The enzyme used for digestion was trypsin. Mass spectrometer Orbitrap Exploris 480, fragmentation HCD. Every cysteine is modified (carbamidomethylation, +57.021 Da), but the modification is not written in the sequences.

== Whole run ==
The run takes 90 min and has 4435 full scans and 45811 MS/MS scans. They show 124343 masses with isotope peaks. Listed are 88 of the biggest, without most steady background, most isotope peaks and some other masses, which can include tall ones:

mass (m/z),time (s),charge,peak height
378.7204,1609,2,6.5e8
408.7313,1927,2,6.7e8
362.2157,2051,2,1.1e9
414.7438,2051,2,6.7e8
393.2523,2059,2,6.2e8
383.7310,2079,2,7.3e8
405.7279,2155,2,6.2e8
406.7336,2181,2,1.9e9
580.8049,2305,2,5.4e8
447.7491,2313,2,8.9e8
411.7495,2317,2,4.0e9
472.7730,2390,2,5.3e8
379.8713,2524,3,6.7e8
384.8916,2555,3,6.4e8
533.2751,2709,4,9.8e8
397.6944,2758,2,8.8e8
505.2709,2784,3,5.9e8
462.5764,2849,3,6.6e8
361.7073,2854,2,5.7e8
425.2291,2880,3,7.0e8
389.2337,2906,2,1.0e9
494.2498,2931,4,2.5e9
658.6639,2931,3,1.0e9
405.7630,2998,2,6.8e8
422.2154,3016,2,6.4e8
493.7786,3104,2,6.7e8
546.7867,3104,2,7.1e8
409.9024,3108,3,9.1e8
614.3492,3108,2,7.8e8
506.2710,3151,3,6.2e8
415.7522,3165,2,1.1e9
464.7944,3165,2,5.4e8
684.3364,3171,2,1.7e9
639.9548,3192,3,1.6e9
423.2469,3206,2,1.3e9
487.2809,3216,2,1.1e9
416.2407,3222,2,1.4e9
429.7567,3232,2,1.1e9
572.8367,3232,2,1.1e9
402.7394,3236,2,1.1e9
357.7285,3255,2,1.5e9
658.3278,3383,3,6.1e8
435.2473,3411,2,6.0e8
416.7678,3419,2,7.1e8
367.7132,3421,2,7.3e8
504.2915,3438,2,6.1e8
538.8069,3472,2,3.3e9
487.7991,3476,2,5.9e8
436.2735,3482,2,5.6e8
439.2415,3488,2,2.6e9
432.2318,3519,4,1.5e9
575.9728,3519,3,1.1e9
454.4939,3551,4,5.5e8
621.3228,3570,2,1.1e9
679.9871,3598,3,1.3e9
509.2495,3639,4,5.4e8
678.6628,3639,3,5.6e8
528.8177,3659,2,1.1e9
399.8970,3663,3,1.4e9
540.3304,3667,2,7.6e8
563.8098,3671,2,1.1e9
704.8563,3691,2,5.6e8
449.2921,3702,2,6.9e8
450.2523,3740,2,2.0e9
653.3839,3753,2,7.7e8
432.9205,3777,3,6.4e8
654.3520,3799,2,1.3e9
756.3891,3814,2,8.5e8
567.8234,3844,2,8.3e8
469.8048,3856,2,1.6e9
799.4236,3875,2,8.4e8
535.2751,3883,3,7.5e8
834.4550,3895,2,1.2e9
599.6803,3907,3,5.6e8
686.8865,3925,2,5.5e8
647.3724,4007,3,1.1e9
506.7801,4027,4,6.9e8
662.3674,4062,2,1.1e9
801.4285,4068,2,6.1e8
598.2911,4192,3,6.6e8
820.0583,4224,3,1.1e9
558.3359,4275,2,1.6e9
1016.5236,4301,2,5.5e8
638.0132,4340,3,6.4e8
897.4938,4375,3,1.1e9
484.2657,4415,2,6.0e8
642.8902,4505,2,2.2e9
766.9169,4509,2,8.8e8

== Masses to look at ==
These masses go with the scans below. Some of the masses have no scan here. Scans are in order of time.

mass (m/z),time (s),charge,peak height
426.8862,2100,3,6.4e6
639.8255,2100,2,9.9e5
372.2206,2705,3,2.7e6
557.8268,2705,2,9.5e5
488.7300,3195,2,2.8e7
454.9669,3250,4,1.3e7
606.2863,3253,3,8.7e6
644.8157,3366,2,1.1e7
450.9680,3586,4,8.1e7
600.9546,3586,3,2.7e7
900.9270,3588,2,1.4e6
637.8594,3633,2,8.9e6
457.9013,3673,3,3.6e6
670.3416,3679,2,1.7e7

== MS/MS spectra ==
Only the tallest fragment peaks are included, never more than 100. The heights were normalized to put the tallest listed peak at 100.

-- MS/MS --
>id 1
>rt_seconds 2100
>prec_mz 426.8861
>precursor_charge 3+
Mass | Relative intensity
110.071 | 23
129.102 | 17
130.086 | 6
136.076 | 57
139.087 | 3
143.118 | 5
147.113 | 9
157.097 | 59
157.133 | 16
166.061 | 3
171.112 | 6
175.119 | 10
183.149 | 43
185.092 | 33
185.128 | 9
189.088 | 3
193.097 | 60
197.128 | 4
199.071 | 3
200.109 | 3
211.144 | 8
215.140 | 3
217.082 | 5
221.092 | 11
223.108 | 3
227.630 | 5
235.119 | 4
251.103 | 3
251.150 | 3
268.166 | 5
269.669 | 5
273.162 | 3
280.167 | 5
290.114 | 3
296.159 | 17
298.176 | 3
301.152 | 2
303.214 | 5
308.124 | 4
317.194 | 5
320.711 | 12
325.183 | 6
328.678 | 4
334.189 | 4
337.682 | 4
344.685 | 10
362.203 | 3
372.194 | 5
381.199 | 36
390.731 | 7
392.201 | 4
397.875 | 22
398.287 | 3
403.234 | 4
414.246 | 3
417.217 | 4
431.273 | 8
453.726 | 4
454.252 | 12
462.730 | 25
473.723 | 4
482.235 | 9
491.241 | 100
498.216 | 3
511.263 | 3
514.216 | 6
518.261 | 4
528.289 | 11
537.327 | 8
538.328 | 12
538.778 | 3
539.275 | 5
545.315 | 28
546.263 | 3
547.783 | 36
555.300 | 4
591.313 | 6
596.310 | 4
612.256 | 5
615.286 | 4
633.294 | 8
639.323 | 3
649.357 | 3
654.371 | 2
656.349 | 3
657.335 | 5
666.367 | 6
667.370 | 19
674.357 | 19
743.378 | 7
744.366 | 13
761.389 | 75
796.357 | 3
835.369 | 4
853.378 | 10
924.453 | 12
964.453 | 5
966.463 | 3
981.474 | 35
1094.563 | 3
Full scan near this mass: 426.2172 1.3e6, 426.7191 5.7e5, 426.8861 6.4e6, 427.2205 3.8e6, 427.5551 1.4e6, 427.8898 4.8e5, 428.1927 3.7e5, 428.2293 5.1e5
Leading candidate: SPIGYSENQRK
Estimated probability: 99%
Ions assigned:
129.102  y1-H2O+
130.086  y1-NH3+
136.076  Y immonium
143.118  int IG-CO
147.113  y1+
157.097  a2+
171.112  int IG
183.149  int PI-CO
185.092  b2+
189.088  int SE-CO
193.097  int GY-CO
199.071  int SE-H2O
211.144  int PI
217.082  int SE
221.092  int GY
223.108  int YS-CO
251.103  int YS
268.166  int PIG
273.162  y4++
280.167  b3-H2O+
290.114  int GYS-H2O
298.176  b3+
303.214  y2+
308.124  int GYS
328.678  y5-H2O++
337.682  y5++
372.194  y6-H2O++
381.199  y6++
397.875  y10+++
414.246  y3-NH3+
431.273  y3+
453.726  y7-H2O++
462.730  y7++
482.235  y8-H2O++
491.241  y8++
518.261  b5+
528.289  y4-NH3+
538.778  y9-H2O++
539.275  y9-NH3++
545.315  y4+
547.783  y9++
596.310  y10++
656.349  y5-H2O+
657.335  y5-NH3+
674.357  y5+
743.378  y6-H2O+
744.366  y6-NH3+
761.389  y6+
924.453  y7+
964.453  y8-NH3+
981.474  y8+
1094.563  y9+

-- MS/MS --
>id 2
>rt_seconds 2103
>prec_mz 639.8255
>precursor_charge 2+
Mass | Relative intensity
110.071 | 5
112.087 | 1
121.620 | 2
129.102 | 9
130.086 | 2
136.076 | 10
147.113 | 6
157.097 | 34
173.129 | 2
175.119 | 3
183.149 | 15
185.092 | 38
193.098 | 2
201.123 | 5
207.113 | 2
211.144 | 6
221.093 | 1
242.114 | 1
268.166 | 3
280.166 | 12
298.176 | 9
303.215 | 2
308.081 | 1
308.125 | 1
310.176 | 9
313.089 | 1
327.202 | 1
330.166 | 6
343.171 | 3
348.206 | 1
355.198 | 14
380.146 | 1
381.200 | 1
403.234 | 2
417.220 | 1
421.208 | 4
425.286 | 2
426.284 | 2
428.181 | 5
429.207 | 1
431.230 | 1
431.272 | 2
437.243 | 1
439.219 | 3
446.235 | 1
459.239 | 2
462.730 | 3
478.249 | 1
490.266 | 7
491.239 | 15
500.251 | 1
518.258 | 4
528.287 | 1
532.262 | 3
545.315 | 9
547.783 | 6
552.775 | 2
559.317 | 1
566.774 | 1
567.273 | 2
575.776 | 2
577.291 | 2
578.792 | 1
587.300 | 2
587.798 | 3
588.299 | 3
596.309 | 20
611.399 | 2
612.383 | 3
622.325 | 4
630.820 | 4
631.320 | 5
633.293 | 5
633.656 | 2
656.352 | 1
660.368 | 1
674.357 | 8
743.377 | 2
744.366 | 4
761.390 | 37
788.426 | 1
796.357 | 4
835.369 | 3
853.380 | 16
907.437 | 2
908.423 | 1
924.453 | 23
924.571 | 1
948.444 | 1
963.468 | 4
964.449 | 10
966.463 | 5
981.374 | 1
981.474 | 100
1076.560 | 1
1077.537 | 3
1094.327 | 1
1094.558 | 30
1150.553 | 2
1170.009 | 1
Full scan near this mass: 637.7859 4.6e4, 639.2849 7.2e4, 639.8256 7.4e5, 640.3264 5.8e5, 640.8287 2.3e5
Same neutral mass as scan 1, in a different charge state and at about the same time. Recurring here: that scan's y6++, y7+, y7++, y8+, y8++, y9+, y9++ and y10++.
Leading candidate: SPIGYSENQRK
Estimated probability: 99%
Ions assigned:
112.087  R-NH3 immonium
129.102  y1-H2O+
130.086  y1-NH3+
136.076  Y immonium
147.113  y1+
157.097  a2+
183.149  int PI-CO
185.092  b2+
193.098  int GY-CO
211.144  int PI
221.093  int GY
268.166  int PIG
280.166  b3-H2O+
298.176  b3+
303.215  y2+
308.125  int GYS
327.202  a4+
355.198  b4+
380.146  int YSE
381.200  y6++
421.208  int IGYS
431.230  int PIGY
431.272  y3+
462.730  y7++
490.266  a5+
491.239  y8++
500.251  b5-H2O+
518.258  b5+
528.287  y4-NH3+
545.315  y4+
547.783  y9++
566.774  b10++
587.300  y10-H2O++
587.798  y10-NH3++
588.299  y10-NH3++ isotope
596.309  y10++
630.820  prec-H2O++
631.320  prec-H2O++ isotope
656.352  y5-H2O+
674.357  y5+
743.377  y6-H2O+
744.366  y6-NH3+
761.390  y6+
924.453  y7+
963.468  y8-H2O+
964.449  y8-NH3+
981.474  y8+
1077.537  y9-NH3+
1094.558  y9+

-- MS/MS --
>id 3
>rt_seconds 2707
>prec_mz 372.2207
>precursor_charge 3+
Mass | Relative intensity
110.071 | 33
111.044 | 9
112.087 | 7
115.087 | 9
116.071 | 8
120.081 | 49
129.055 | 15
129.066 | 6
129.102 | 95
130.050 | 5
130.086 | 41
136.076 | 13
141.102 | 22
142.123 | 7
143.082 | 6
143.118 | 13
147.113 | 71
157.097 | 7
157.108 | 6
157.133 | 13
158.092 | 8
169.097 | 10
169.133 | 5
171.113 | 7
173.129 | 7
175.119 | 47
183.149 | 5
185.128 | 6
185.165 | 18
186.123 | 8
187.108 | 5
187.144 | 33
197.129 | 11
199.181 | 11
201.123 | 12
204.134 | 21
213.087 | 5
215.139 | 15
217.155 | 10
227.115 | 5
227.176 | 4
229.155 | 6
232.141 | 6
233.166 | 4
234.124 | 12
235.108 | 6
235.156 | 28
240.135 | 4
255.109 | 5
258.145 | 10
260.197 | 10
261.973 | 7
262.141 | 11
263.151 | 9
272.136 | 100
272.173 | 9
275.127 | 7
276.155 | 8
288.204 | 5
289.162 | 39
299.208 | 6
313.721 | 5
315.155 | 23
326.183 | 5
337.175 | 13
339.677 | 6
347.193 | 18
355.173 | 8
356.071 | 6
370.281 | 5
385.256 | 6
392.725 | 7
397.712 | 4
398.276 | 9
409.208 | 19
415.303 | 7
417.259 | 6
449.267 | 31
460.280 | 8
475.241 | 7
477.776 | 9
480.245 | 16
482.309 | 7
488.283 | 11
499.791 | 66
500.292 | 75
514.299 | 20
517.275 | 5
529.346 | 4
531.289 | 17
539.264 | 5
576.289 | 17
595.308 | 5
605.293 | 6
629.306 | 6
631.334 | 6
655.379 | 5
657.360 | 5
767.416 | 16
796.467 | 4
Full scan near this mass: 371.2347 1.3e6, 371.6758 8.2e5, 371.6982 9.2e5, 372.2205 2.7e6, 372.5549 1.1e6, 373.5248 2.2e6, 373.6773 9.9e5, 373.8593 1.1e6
Leading candidate: KLGVQELAEK
Estimated probability: 90%
Ions assigned:
129.102  y1-H2O+
130.086  y1-NH3+
141.102  b3-H2O++
147.113  y1+
258.145  y2-H2O+
276.155  y2+
299.208  b3+
347.193  y3+
370.281  a4+
398.276  b4+
460.280  y4+
655.379  b6+

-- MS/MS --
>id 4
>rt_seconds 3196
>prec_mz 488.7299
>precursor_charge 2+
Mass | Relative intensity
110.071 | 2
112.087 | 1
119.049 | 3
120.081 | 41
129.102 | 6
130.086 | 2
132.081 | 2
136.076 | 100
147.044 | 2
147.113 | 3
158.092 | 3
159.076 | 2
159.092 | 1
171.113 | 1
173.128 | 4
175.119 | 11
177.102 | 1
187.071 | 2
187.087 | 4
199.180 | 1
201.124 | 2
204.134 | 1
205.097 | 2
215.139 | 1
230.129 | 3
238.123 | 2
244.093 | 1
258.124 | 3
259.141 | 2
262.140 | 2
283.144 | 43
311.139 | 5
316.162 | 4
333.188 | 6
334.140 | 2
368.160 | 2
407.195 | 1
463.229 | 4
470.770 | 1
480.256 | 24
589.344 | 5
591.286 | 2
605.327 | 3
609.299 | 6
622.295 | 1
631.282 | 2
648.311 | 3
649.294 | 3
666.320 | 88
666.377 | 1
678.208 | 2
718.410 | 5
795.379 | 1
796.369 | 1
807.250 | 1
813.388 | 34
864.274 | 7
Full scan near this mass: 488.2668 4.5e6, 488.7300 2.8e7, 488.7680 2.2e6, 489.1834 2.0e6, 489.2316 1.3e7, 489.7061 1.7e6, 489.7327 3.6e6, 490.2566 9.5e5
Leading candidate: YFGEFGTR
Estimated probability: 99%
Ions assigned:
112.087  R-NH3 immonium
120.081  F immonium
136.076  Y immonium
158.092  y1-NH3+
159.076  int GT
175.119  y1+
177.102  int FG-CO
187.071  int GE
205.097  int FG
259.141  y2-NH3+
283.144  a2+
311.139  b2+
316.162  y3-NH3+
333.188  y3+
334.140  int FGE
368.160  b3+
407.195  y7++
463.229  y4-NH3+
480.256  y4+
591.286  y5-H2O+
609.299  y5+
648.311  y6-H2O+
649.294  y6-NH3+
666.320  y6+
795.379  y7-H2O+
796.369  y7-NH3+
813.388  y7+

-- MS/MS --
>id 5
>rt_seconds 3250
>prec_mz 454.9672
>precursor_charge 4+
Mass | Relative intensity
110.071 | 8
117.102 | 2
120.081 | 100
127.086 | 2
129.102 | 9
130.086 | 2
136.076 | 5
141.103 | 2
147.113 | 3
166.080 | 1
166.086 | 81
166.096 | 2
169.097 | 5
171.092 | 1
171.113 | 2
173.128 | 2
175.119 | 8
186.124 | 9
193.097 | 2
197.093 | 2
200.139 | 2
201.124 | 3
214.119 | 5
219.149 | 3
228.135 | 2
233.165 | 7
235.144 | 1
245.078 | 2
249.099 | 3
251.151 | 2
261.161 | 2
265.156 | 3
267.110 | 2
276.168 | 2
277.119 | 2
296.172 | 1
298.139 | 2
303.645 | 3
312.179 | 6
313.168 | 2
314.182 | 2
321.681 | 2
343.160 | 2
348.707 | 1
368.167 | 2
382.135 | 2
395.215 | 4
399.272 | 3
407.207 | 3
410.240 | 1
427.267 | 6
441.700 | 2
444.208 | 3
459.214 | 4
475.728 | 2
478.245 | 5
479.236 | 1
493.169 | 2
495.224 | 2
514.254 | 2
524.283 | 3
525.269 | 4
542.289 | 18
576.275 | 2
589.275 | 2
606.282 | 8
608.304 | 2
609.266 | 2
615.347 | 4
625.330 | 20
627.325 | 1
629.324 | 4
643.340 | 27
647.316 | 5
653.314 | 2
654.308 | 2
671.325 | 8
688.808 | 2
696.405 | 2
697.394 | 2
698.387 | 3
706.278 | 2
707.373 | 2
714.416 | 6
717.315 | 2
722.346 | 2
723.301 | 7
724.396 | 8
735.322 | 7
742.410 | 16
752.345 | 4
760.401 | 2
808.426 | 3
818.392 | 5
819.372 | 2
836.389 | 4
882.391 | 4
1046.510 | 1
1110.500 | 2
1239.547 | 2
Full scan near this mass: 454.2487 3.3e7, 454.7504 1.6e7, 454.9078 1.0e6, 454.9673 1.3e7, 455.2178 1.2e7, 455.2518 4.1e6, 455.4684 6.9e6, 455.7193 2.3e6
Leading candidate: VNVQHEDIFEFM[Oxidation]HR
Estimated probability: 99%
Ions assigned:
110.071  H immonium
120.081  F immonium
175.119  y1+
186.124  a2+
197.093  b2-NH3+
214.119  b2+
303.645  y4++
312.179  y2+
368.167  y5++
382.135  int HED
395.215  y3-CH4SO+
441.700  y6++
459.214  y3+
479.236  int NVQH
495.224  int HEDI
606.282  y4+
671.325  y5-CH4SO+
688.808  y10++
717.315  y5-H2O+
735.322  y5+
818.392  y6-CH4SO+
882.391  y6+
1046.510  y8-CH4SO+
1110.500  y8+
1239.547  y9+

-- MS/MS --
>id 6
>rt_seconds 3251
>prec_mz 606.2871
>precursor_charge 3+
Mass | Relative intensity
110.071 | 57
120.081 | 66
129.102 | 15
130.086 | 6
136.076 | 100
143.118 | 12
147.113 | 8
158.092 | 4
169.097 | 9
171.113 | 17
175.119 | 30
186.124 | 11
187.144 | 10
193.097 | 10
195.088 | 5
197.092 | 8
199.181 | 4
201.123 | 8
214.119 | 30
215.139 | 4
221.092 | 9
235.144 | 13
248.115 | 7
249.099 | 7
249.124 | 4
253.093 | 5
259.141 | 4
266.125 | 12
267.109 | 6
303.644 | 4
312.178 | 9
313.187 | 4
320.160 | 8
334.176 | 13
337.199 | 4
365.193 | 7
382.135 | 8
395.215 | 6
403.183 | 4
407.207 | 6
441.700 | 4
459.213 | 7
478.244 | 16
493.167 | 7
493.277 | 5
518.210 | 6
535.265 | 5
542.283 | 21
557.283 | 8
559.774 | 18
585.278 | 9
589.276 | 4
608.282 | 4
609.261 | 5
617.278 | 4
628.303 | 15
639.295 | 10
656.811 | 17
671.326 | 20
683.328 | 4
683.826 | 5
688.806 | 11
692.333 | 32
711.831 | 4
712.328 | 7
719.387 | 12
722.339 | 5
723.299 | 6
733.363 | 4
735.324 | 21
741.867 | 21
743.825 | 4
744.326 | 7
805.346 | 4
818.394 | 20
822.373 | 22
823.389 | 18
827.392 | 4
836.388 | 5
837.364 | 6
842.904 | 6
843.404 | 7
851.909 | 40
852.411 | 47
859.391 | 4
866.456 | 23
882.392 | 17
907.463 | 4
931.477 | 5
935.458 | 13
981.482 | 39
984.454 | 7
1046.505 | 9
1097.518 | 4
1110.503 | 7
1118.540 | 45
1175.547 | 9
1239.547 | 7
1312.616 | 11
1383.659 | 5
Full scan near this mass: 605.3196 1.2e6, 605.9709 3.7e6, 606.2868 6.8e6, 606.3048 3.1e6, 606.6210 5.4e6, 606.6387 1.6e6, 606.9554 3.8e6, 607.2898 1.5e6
The same neutral mass as scan 5, at another charge and at about the same time. Shared peaks include that scan's y3+, y4++, y5+, y6+, y6++, y8+, y9+ and y10++.
Leading candidate: VNVQHEDIFEFM[Oxidation]HR
Estimated probability: 99%
Ions assigned:
110.071  H immonium
120.081  F immonium
158.092  y1-NH3+
175.119  y1+
186.124  a2+
197.092  b2-NH3+
214.119  b2+
303.644  y4++
312.178  y2+
313.187  b3+
365.193  int VQH
382.135  int HED
395.215  y3-CH4SO+
441.700  y6++
459.213  y3+
542.283  y4-CH4SO+
656.811  y10-CH4SO++
671.326  y5-CH4SO+
688.806  y10++
735.324  y5+
743.825  y11-H2O++
744.326  y11-H2O++ isotope
805.346  b7-NH3+
818.394  y6-CH4SO+
822.373  b7+
827.392  y13-CH4SO++
859.391  y13++
882.392  y6+
907.463  a8+
931.477  y7-CH4SO+
935.458  b8+
1046.505  y8-CH4SO+
1110.503  y8+
1175.547  y9-CH4SO+
1239.547  y9+
Probable second peptide in the scan: IGYVAGHHDFIQAMTR/3 at m/z 605.97, with b2+ 171.113, b3+ 334.176, y3+ 407.207, y4+ 478.244, y6+ 719.387, y7+ 866.456, y8+ 981.482, b10+ 1097.518, y9+ 1118.540, y11+ 1312.616, y12+ 1383.659

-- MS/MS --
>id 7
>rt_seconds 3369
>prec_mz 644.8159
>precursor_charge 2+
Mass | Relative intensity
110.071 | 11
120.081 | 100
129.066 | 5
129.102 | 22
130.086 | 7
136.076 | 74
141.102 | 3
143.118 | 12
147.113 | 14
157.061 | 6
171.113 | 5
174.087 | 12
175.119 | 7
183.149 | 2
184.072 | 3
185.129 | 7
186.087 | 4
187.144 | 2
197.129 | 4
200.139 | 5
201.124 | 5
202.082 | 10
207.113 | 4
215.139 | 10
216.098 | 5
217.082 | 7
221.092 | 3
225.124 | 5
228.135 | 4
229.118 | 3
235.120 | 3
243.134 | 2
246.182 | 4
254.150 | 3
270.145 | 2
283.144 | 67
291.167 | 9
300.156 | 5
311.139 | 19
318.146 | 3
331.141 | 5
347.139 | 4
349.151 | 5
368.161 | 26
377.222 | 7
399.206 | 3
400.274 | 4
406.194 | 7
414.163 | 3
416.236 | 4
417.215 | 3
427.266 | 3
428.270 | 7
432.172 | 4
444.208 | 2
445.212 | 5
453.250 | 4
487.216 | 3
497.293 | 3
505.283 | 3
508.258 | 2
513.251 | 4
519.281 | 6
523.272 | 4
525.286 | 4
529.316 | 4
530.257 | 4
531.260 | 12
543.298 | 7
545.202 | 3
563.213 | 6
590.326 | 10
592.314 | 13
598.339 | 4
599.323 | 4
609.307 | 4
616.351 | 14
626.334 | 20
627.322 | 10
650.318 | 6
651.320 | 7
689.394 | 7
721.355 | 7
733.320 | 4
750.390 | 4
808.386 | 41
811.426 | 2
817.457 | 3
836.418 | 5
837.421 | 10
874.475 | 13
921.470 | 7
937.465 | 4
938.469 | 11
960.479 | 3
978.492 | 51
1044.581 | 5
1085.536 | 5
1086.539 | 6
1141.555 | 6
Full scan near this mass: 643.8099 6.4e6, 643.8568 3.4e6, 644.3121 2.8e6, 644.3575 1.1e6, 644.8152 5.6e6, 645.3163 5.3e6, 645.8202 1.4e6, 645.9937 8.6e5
Leading candidate: FYGISESQMVK
Estimated probability: 99%
Ions assigned:
120.081  F immonium
129.102  y1-H2O+
130.086  y1-NH3+
136.076  Y immonium
143.118  int GI-CO
147.113  y1+
171.113  int GI
201.124  int IS
216.098  int SQ
217.082  int SE
221.092  int YG
246.182  y2+
283.144  a2+
311.139  b2+
347.139  int SQM
368.161  b3+
377.222  y3+
432.172  int SESQ
505.283  y4+
592.314  y5+
721.355  y6+
808.386  y7+
921.470  y8+
960.479  y9-H2O+
978.492  y9+
1141.555  y10+
Probable second peptide in the scan: NSFTSVMIDGSK/2 at m/z 643.31, with b2+ 202.082, y3+ 291.167, b3+ 349.151, y4+ 406.194, y5+ 519.281, y6+ 650.318, y8+ 836.418, y9+ 937.465

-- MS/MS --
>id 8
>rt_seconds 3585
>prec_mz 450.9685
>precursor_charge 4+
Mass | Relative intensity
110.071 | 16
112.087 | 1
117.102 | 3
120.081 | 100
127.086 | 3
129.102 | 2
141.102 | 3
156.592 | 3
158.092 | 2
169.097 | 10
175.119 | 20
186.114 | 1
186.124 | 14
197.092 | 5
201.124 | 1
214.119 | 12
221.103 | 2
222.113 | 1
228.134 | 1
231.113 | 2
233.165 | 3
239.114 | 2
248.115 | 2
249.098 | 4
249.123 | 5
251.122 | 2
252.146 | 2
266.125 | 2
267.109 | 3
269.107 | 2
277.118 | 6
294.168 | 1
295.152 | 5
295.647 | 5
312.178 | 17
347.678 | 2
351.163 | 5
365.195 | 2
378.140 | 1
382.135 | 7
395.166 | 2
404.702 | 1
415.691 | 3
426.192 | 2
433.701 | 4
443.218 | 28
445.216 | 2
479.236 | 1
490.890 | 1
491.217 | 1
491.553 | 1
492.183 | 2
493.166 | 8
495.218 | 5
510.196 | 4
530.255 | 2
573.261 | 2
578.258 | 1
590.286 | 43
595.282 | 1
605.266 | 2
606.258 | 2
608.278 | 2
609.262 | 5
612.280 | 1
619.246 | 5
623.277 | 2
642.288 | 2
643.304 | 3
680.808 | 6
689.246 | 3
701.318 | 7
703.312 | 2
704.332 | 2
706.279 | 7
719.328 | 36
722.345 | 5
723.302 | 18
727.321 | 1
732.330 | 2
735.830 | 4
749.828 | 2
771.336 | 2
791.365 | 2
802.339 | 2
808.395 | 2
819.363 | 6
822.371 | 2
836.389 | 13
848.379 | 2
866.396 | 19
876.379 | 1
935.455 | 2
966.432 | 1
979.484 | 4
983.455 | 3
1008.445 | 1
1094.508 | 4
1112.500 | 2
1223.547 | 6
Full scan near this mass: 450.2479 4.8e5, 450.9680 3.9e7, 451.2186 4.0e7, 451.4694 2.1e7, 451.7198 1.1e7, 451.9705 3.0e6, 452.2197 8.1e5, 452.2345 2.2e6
Against scan 6, this peptide measures about 15.99 Da lighter. The peaks in common include that scan's b2+, b7+, b8+, y1+ and y2+. Shifted by that mass, divided by the ion's charge: scan 6's y3+ to 443.218, y4++ to 295.647, y5+ to 719.328, y6+ to 866.396, y6++ to 433.701.
Leading candidate: VNVQHEDIFEFMHR
Estimated probability: 99%
Ions assigned:
110.071  H immonium
112.087  R-NH3 immonium
120.081  F immonium
156.592  y2++
158.092  y1-NH3+
175.119  y1+
186.124  a2+
197.092  b2-NH3+
214.119  b2+
222.113  y3++
228.134  int VQ
239.114  int HE-CO
249.098  int HE-H2O
249.123  int FE-CO
266.125  int QH
267.109  int HE
269.107  int MH
277.118  int FE
294.168  y2-H2O+
295.152  y2-NH3+
295.647  y4++
312.178  y2+
351.163  y5-H2O++
365.195  int VQH
382.135  int HED
395.166  int QHE
426.192  y3-NH3+
433.701  y6++
443.218  y3+
479.236  int NVQH
495.218  int HEDI
510.196  int QHED
573.261  y4-NH3+
590.286  y4+
612.280  y9++
680.808  y10++
701.318  y5-H2O+
719.328  y5+
735.830  y11-H2O++
822.371  b7+
848.379  y6-H2O+
866.396  y6+
935.455  b8+
979.484  y7+
1094.508  y8+
1223.547  y9+

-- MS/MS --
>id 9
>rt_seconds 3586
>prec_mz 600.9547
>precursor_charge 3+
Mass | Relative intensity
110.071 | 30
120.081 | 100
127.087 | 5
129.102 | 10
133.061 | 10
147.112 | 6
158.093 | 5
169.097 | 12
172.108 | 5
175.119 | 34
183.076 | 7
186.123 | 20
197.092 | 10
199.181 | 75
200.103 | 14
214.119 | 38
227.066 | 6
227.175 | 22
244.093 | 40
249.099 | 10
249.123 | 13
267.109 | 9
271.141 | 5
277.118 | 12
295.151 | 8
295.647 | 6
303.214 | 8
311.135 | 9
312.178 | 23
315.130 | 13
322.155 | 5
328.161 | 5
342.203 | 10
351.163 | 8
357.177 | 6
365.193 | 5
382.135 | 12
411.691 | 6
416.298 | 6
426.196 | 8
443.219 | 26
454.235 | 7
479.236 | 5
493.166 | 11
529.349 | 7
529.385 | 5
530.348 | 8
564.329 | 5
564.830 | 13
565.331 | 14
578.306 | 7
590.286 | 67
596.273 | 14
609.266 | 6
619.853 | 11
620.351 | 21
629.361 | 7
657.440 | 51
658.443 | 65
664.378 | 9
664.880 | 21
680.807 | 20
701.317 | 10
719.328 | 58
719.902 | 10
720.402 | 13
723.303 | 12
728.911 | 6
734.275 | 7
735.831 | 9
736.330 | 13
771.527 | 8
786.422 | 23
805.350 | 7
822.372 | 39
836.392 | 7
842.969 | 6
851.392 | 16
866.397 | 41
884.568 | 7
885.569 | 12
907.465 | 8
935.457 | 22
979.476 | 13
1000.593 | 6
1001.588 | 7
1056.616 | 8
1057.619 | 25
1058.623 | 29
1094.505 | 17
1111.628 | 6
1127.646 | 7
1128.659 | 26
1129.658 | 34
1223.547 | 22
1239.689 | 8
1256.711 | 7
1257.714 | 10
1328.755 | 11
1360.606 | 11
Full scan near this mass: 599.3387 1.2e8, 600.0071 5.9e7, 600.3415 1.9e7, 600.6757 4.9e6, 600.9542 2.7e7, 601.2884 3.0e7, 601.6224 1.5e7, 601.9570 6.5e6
Same neutral mass as scan 8, at another charge and at about the same time. Recurring here: scan 8's y4+, y4++, y5+, y6+, y7+, y8+, y9+ and y10++.
Leading candidate: VNVQHEDIFEFMHR
Estimated probability: 99%
Ions assigned:
110.071  H immonium
120.081  F immonium
158.093  y1-NH3+
175.119  y1+
186.123  a2+
197.092  b2-NH3+
214.119  b2+
249.099  int HE-H2O
249.123  int FE-CO
267.109  int HE
277.118  int FE
295.151  y2-NH3+
295.647  y4++
312.178  y2+
351.163  y5-H2O++
365.193  int VQH
382.135  int HED
411.691  b7++
426.196  y3-NH3+
443.219  y3+
479.236  int NVQH
578.306  b5+
590.286  y4+
680.807  y10++
701.317  y5-H2O+
719.328  y5+
735.831  y11-H2O++
736.330  b12-H2O++
805.350  b7-NH3+
822.372  b7+
851.392  y13++
866.397  y6+
907.465  a8+
935.457  b8+
979.476  y7+
1094.505  y8+
1223.547  y9+
1360.606  y10+

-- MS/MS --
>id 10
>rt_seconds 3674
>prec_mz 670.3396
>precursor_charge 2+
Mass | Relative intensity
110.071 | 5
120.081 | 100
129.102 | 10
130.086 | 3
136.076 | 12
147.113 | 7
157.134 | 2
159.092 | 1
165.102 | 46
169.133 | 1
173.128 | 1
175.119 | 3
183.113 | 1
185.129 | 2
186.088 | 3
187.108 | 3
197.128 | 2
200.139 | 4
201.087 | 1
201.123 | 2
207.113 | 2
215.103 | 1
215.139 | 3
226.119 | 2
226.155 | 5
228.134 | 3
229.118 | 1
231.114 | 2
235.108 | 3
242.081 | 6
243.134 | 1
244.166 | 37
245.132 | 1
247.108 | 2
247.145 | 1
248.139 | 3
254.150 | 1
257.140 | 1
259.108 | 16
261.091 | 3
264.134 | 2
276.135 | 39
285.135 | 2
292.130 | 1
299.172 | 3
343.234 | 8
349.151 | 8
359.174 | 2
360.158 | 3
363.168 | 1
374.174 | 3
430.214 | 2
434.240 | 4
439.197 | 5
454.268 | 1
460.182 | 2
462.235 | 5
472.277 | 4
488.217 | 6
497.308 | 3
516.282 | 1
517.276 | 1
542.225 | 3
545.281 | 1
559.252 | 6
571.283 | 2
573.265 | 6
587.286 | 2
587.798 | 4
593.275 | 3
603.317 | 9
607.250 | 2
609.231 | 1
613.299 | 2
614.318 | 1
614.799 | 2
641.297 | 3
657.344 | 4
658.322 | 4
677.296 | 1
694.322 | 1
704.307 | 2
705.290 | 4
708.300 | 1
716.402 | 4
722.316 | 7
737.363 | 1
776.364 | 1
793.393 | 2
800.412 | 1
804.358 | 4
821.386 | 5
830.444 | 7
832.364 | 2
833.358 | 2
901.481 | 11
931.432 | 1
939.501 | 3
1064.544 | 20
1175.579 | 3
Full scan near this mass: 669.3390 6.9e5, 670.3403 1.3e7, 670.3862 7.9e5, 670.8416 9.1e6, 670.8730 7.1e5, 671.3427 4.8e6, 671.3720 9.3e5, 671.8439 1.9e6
Leading candidate: FQYANIMEVPK
Estimated probability: 99%
Ions assigned:
120.081  F immonium
129.102  y1-H2O+
130.086  y1-NH3+
136.076  Y immonium
147.113  y1+
169.133  int VP-CO
186.088  int AN
197.128  int VP
200.139  int NI-CO
201.123  int EV-CO
207.113  int YA-CO
226.155  y2-H2O+
228.134  int NI
229.118  int EV
235.108  int YA
244.166  y2+
245.132  int IM
248.139  a2+
259.108  b2-NH3+
261.091  int ME
264.134  int QY-CO
276.135  b2+
292.130  int QY
299.172  int ANI
343.234  y3+
349.151  int YAN
359.174  int NIM
360.158  int MEV
363.168  int QYA
374.174  int IME
430.214  int ANIM
439.197  b3+
454.268  y4-H2O+
462.235  int YANI
472.277  y4+
488.217  int NIME
587.798  y10-H2O++
603.317  y5+
607.250  b5-NH3+
716.402  y6+
737.363  b6+
830.444  y7+
901.481  y8+
1064.544  y9+
1175.579  y10-NH3+

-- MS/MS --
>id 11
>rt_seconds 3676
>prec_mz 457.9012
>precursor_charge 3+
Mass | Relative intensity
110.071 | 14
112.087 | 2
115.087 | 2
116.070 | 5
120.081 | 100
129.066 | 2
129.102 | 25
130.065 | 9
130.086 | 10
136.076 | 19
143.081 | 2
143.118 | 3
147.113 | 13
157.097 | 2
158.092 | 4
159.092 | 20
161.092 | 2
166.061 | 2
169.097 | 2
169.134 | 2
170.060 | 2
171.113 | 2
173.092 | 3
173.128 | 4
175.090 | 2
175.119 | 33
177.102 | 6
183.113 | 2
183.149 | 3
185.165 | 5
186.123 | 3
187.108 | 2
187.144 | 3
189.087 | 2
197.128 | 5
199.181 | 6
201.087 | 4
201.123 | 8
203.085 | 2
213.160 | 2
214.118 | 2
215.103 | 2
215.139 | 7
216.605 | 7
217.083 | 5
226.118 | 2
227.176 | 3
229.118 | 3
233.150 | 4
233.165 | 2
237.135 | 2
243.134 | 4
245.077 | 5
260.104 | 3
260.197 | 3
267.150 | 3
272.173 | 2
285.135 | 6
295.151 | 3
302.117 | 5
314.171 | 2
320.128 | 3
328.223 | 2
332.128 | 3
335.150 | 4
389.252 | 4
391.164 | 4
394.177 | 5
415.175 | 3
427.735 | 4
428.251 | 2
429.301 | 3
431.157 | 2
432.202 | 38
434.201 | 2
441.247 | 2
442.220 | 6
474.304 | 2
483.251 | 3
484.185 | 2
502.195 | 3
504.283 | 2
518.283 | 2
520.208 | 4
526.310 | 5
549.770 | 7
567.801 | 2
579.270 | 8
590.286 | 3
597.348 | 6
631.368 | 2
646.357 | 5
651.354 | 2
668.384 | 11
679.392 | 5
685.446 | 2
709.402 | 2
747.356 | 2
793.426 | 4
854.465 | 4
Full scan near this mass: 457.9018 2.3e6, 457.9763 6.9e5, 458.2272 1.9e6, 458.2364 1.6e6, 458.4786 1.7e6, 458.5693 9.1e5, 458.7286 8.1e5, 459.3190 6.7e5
Leading candidate: FKLEAGFFPCR
Estimated probability: 99%
Ions assigned:
112.087  R-NH3 immonium
120.081  F immonium
158.092  y1-NH3+
175.119  y1+
186.123  b3-H2O++
216.605  y3++
314.171  int LEA
335.150  y2+
389.252  b3+
415.175  y3-NH3+
432.202  y3+
579.270  y4+
590.286  b10-H2O++
646.357  b6+
793.426  b7+

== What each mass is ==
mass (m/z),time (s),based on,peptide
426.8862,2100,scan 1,SPIGYSENQRK
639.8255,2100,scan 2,SPIGYSENQRK
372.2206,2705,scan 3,KLGVQELAEK
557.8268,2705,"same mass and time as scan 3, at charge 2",KLGVQELAEK
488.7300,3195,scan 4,YFGEFGTR
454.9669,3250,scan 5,VNVQHEDIFEFM[Oxidation]HR
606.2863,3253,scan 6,VNVQHEDIFEFM[Oxidation]HR
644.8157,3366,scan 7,FYGISESQMVK
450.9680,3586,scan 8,VNVQHEDIFEFMHR
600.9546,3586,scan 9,VNVQHEDIFEFMHR
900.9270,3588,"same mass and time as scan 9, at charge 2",VNVQHEDIFEFMHR
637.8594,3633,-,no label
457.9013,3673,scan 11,FKLEAGFFPCR
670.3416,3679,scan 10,FQYANIMEVPK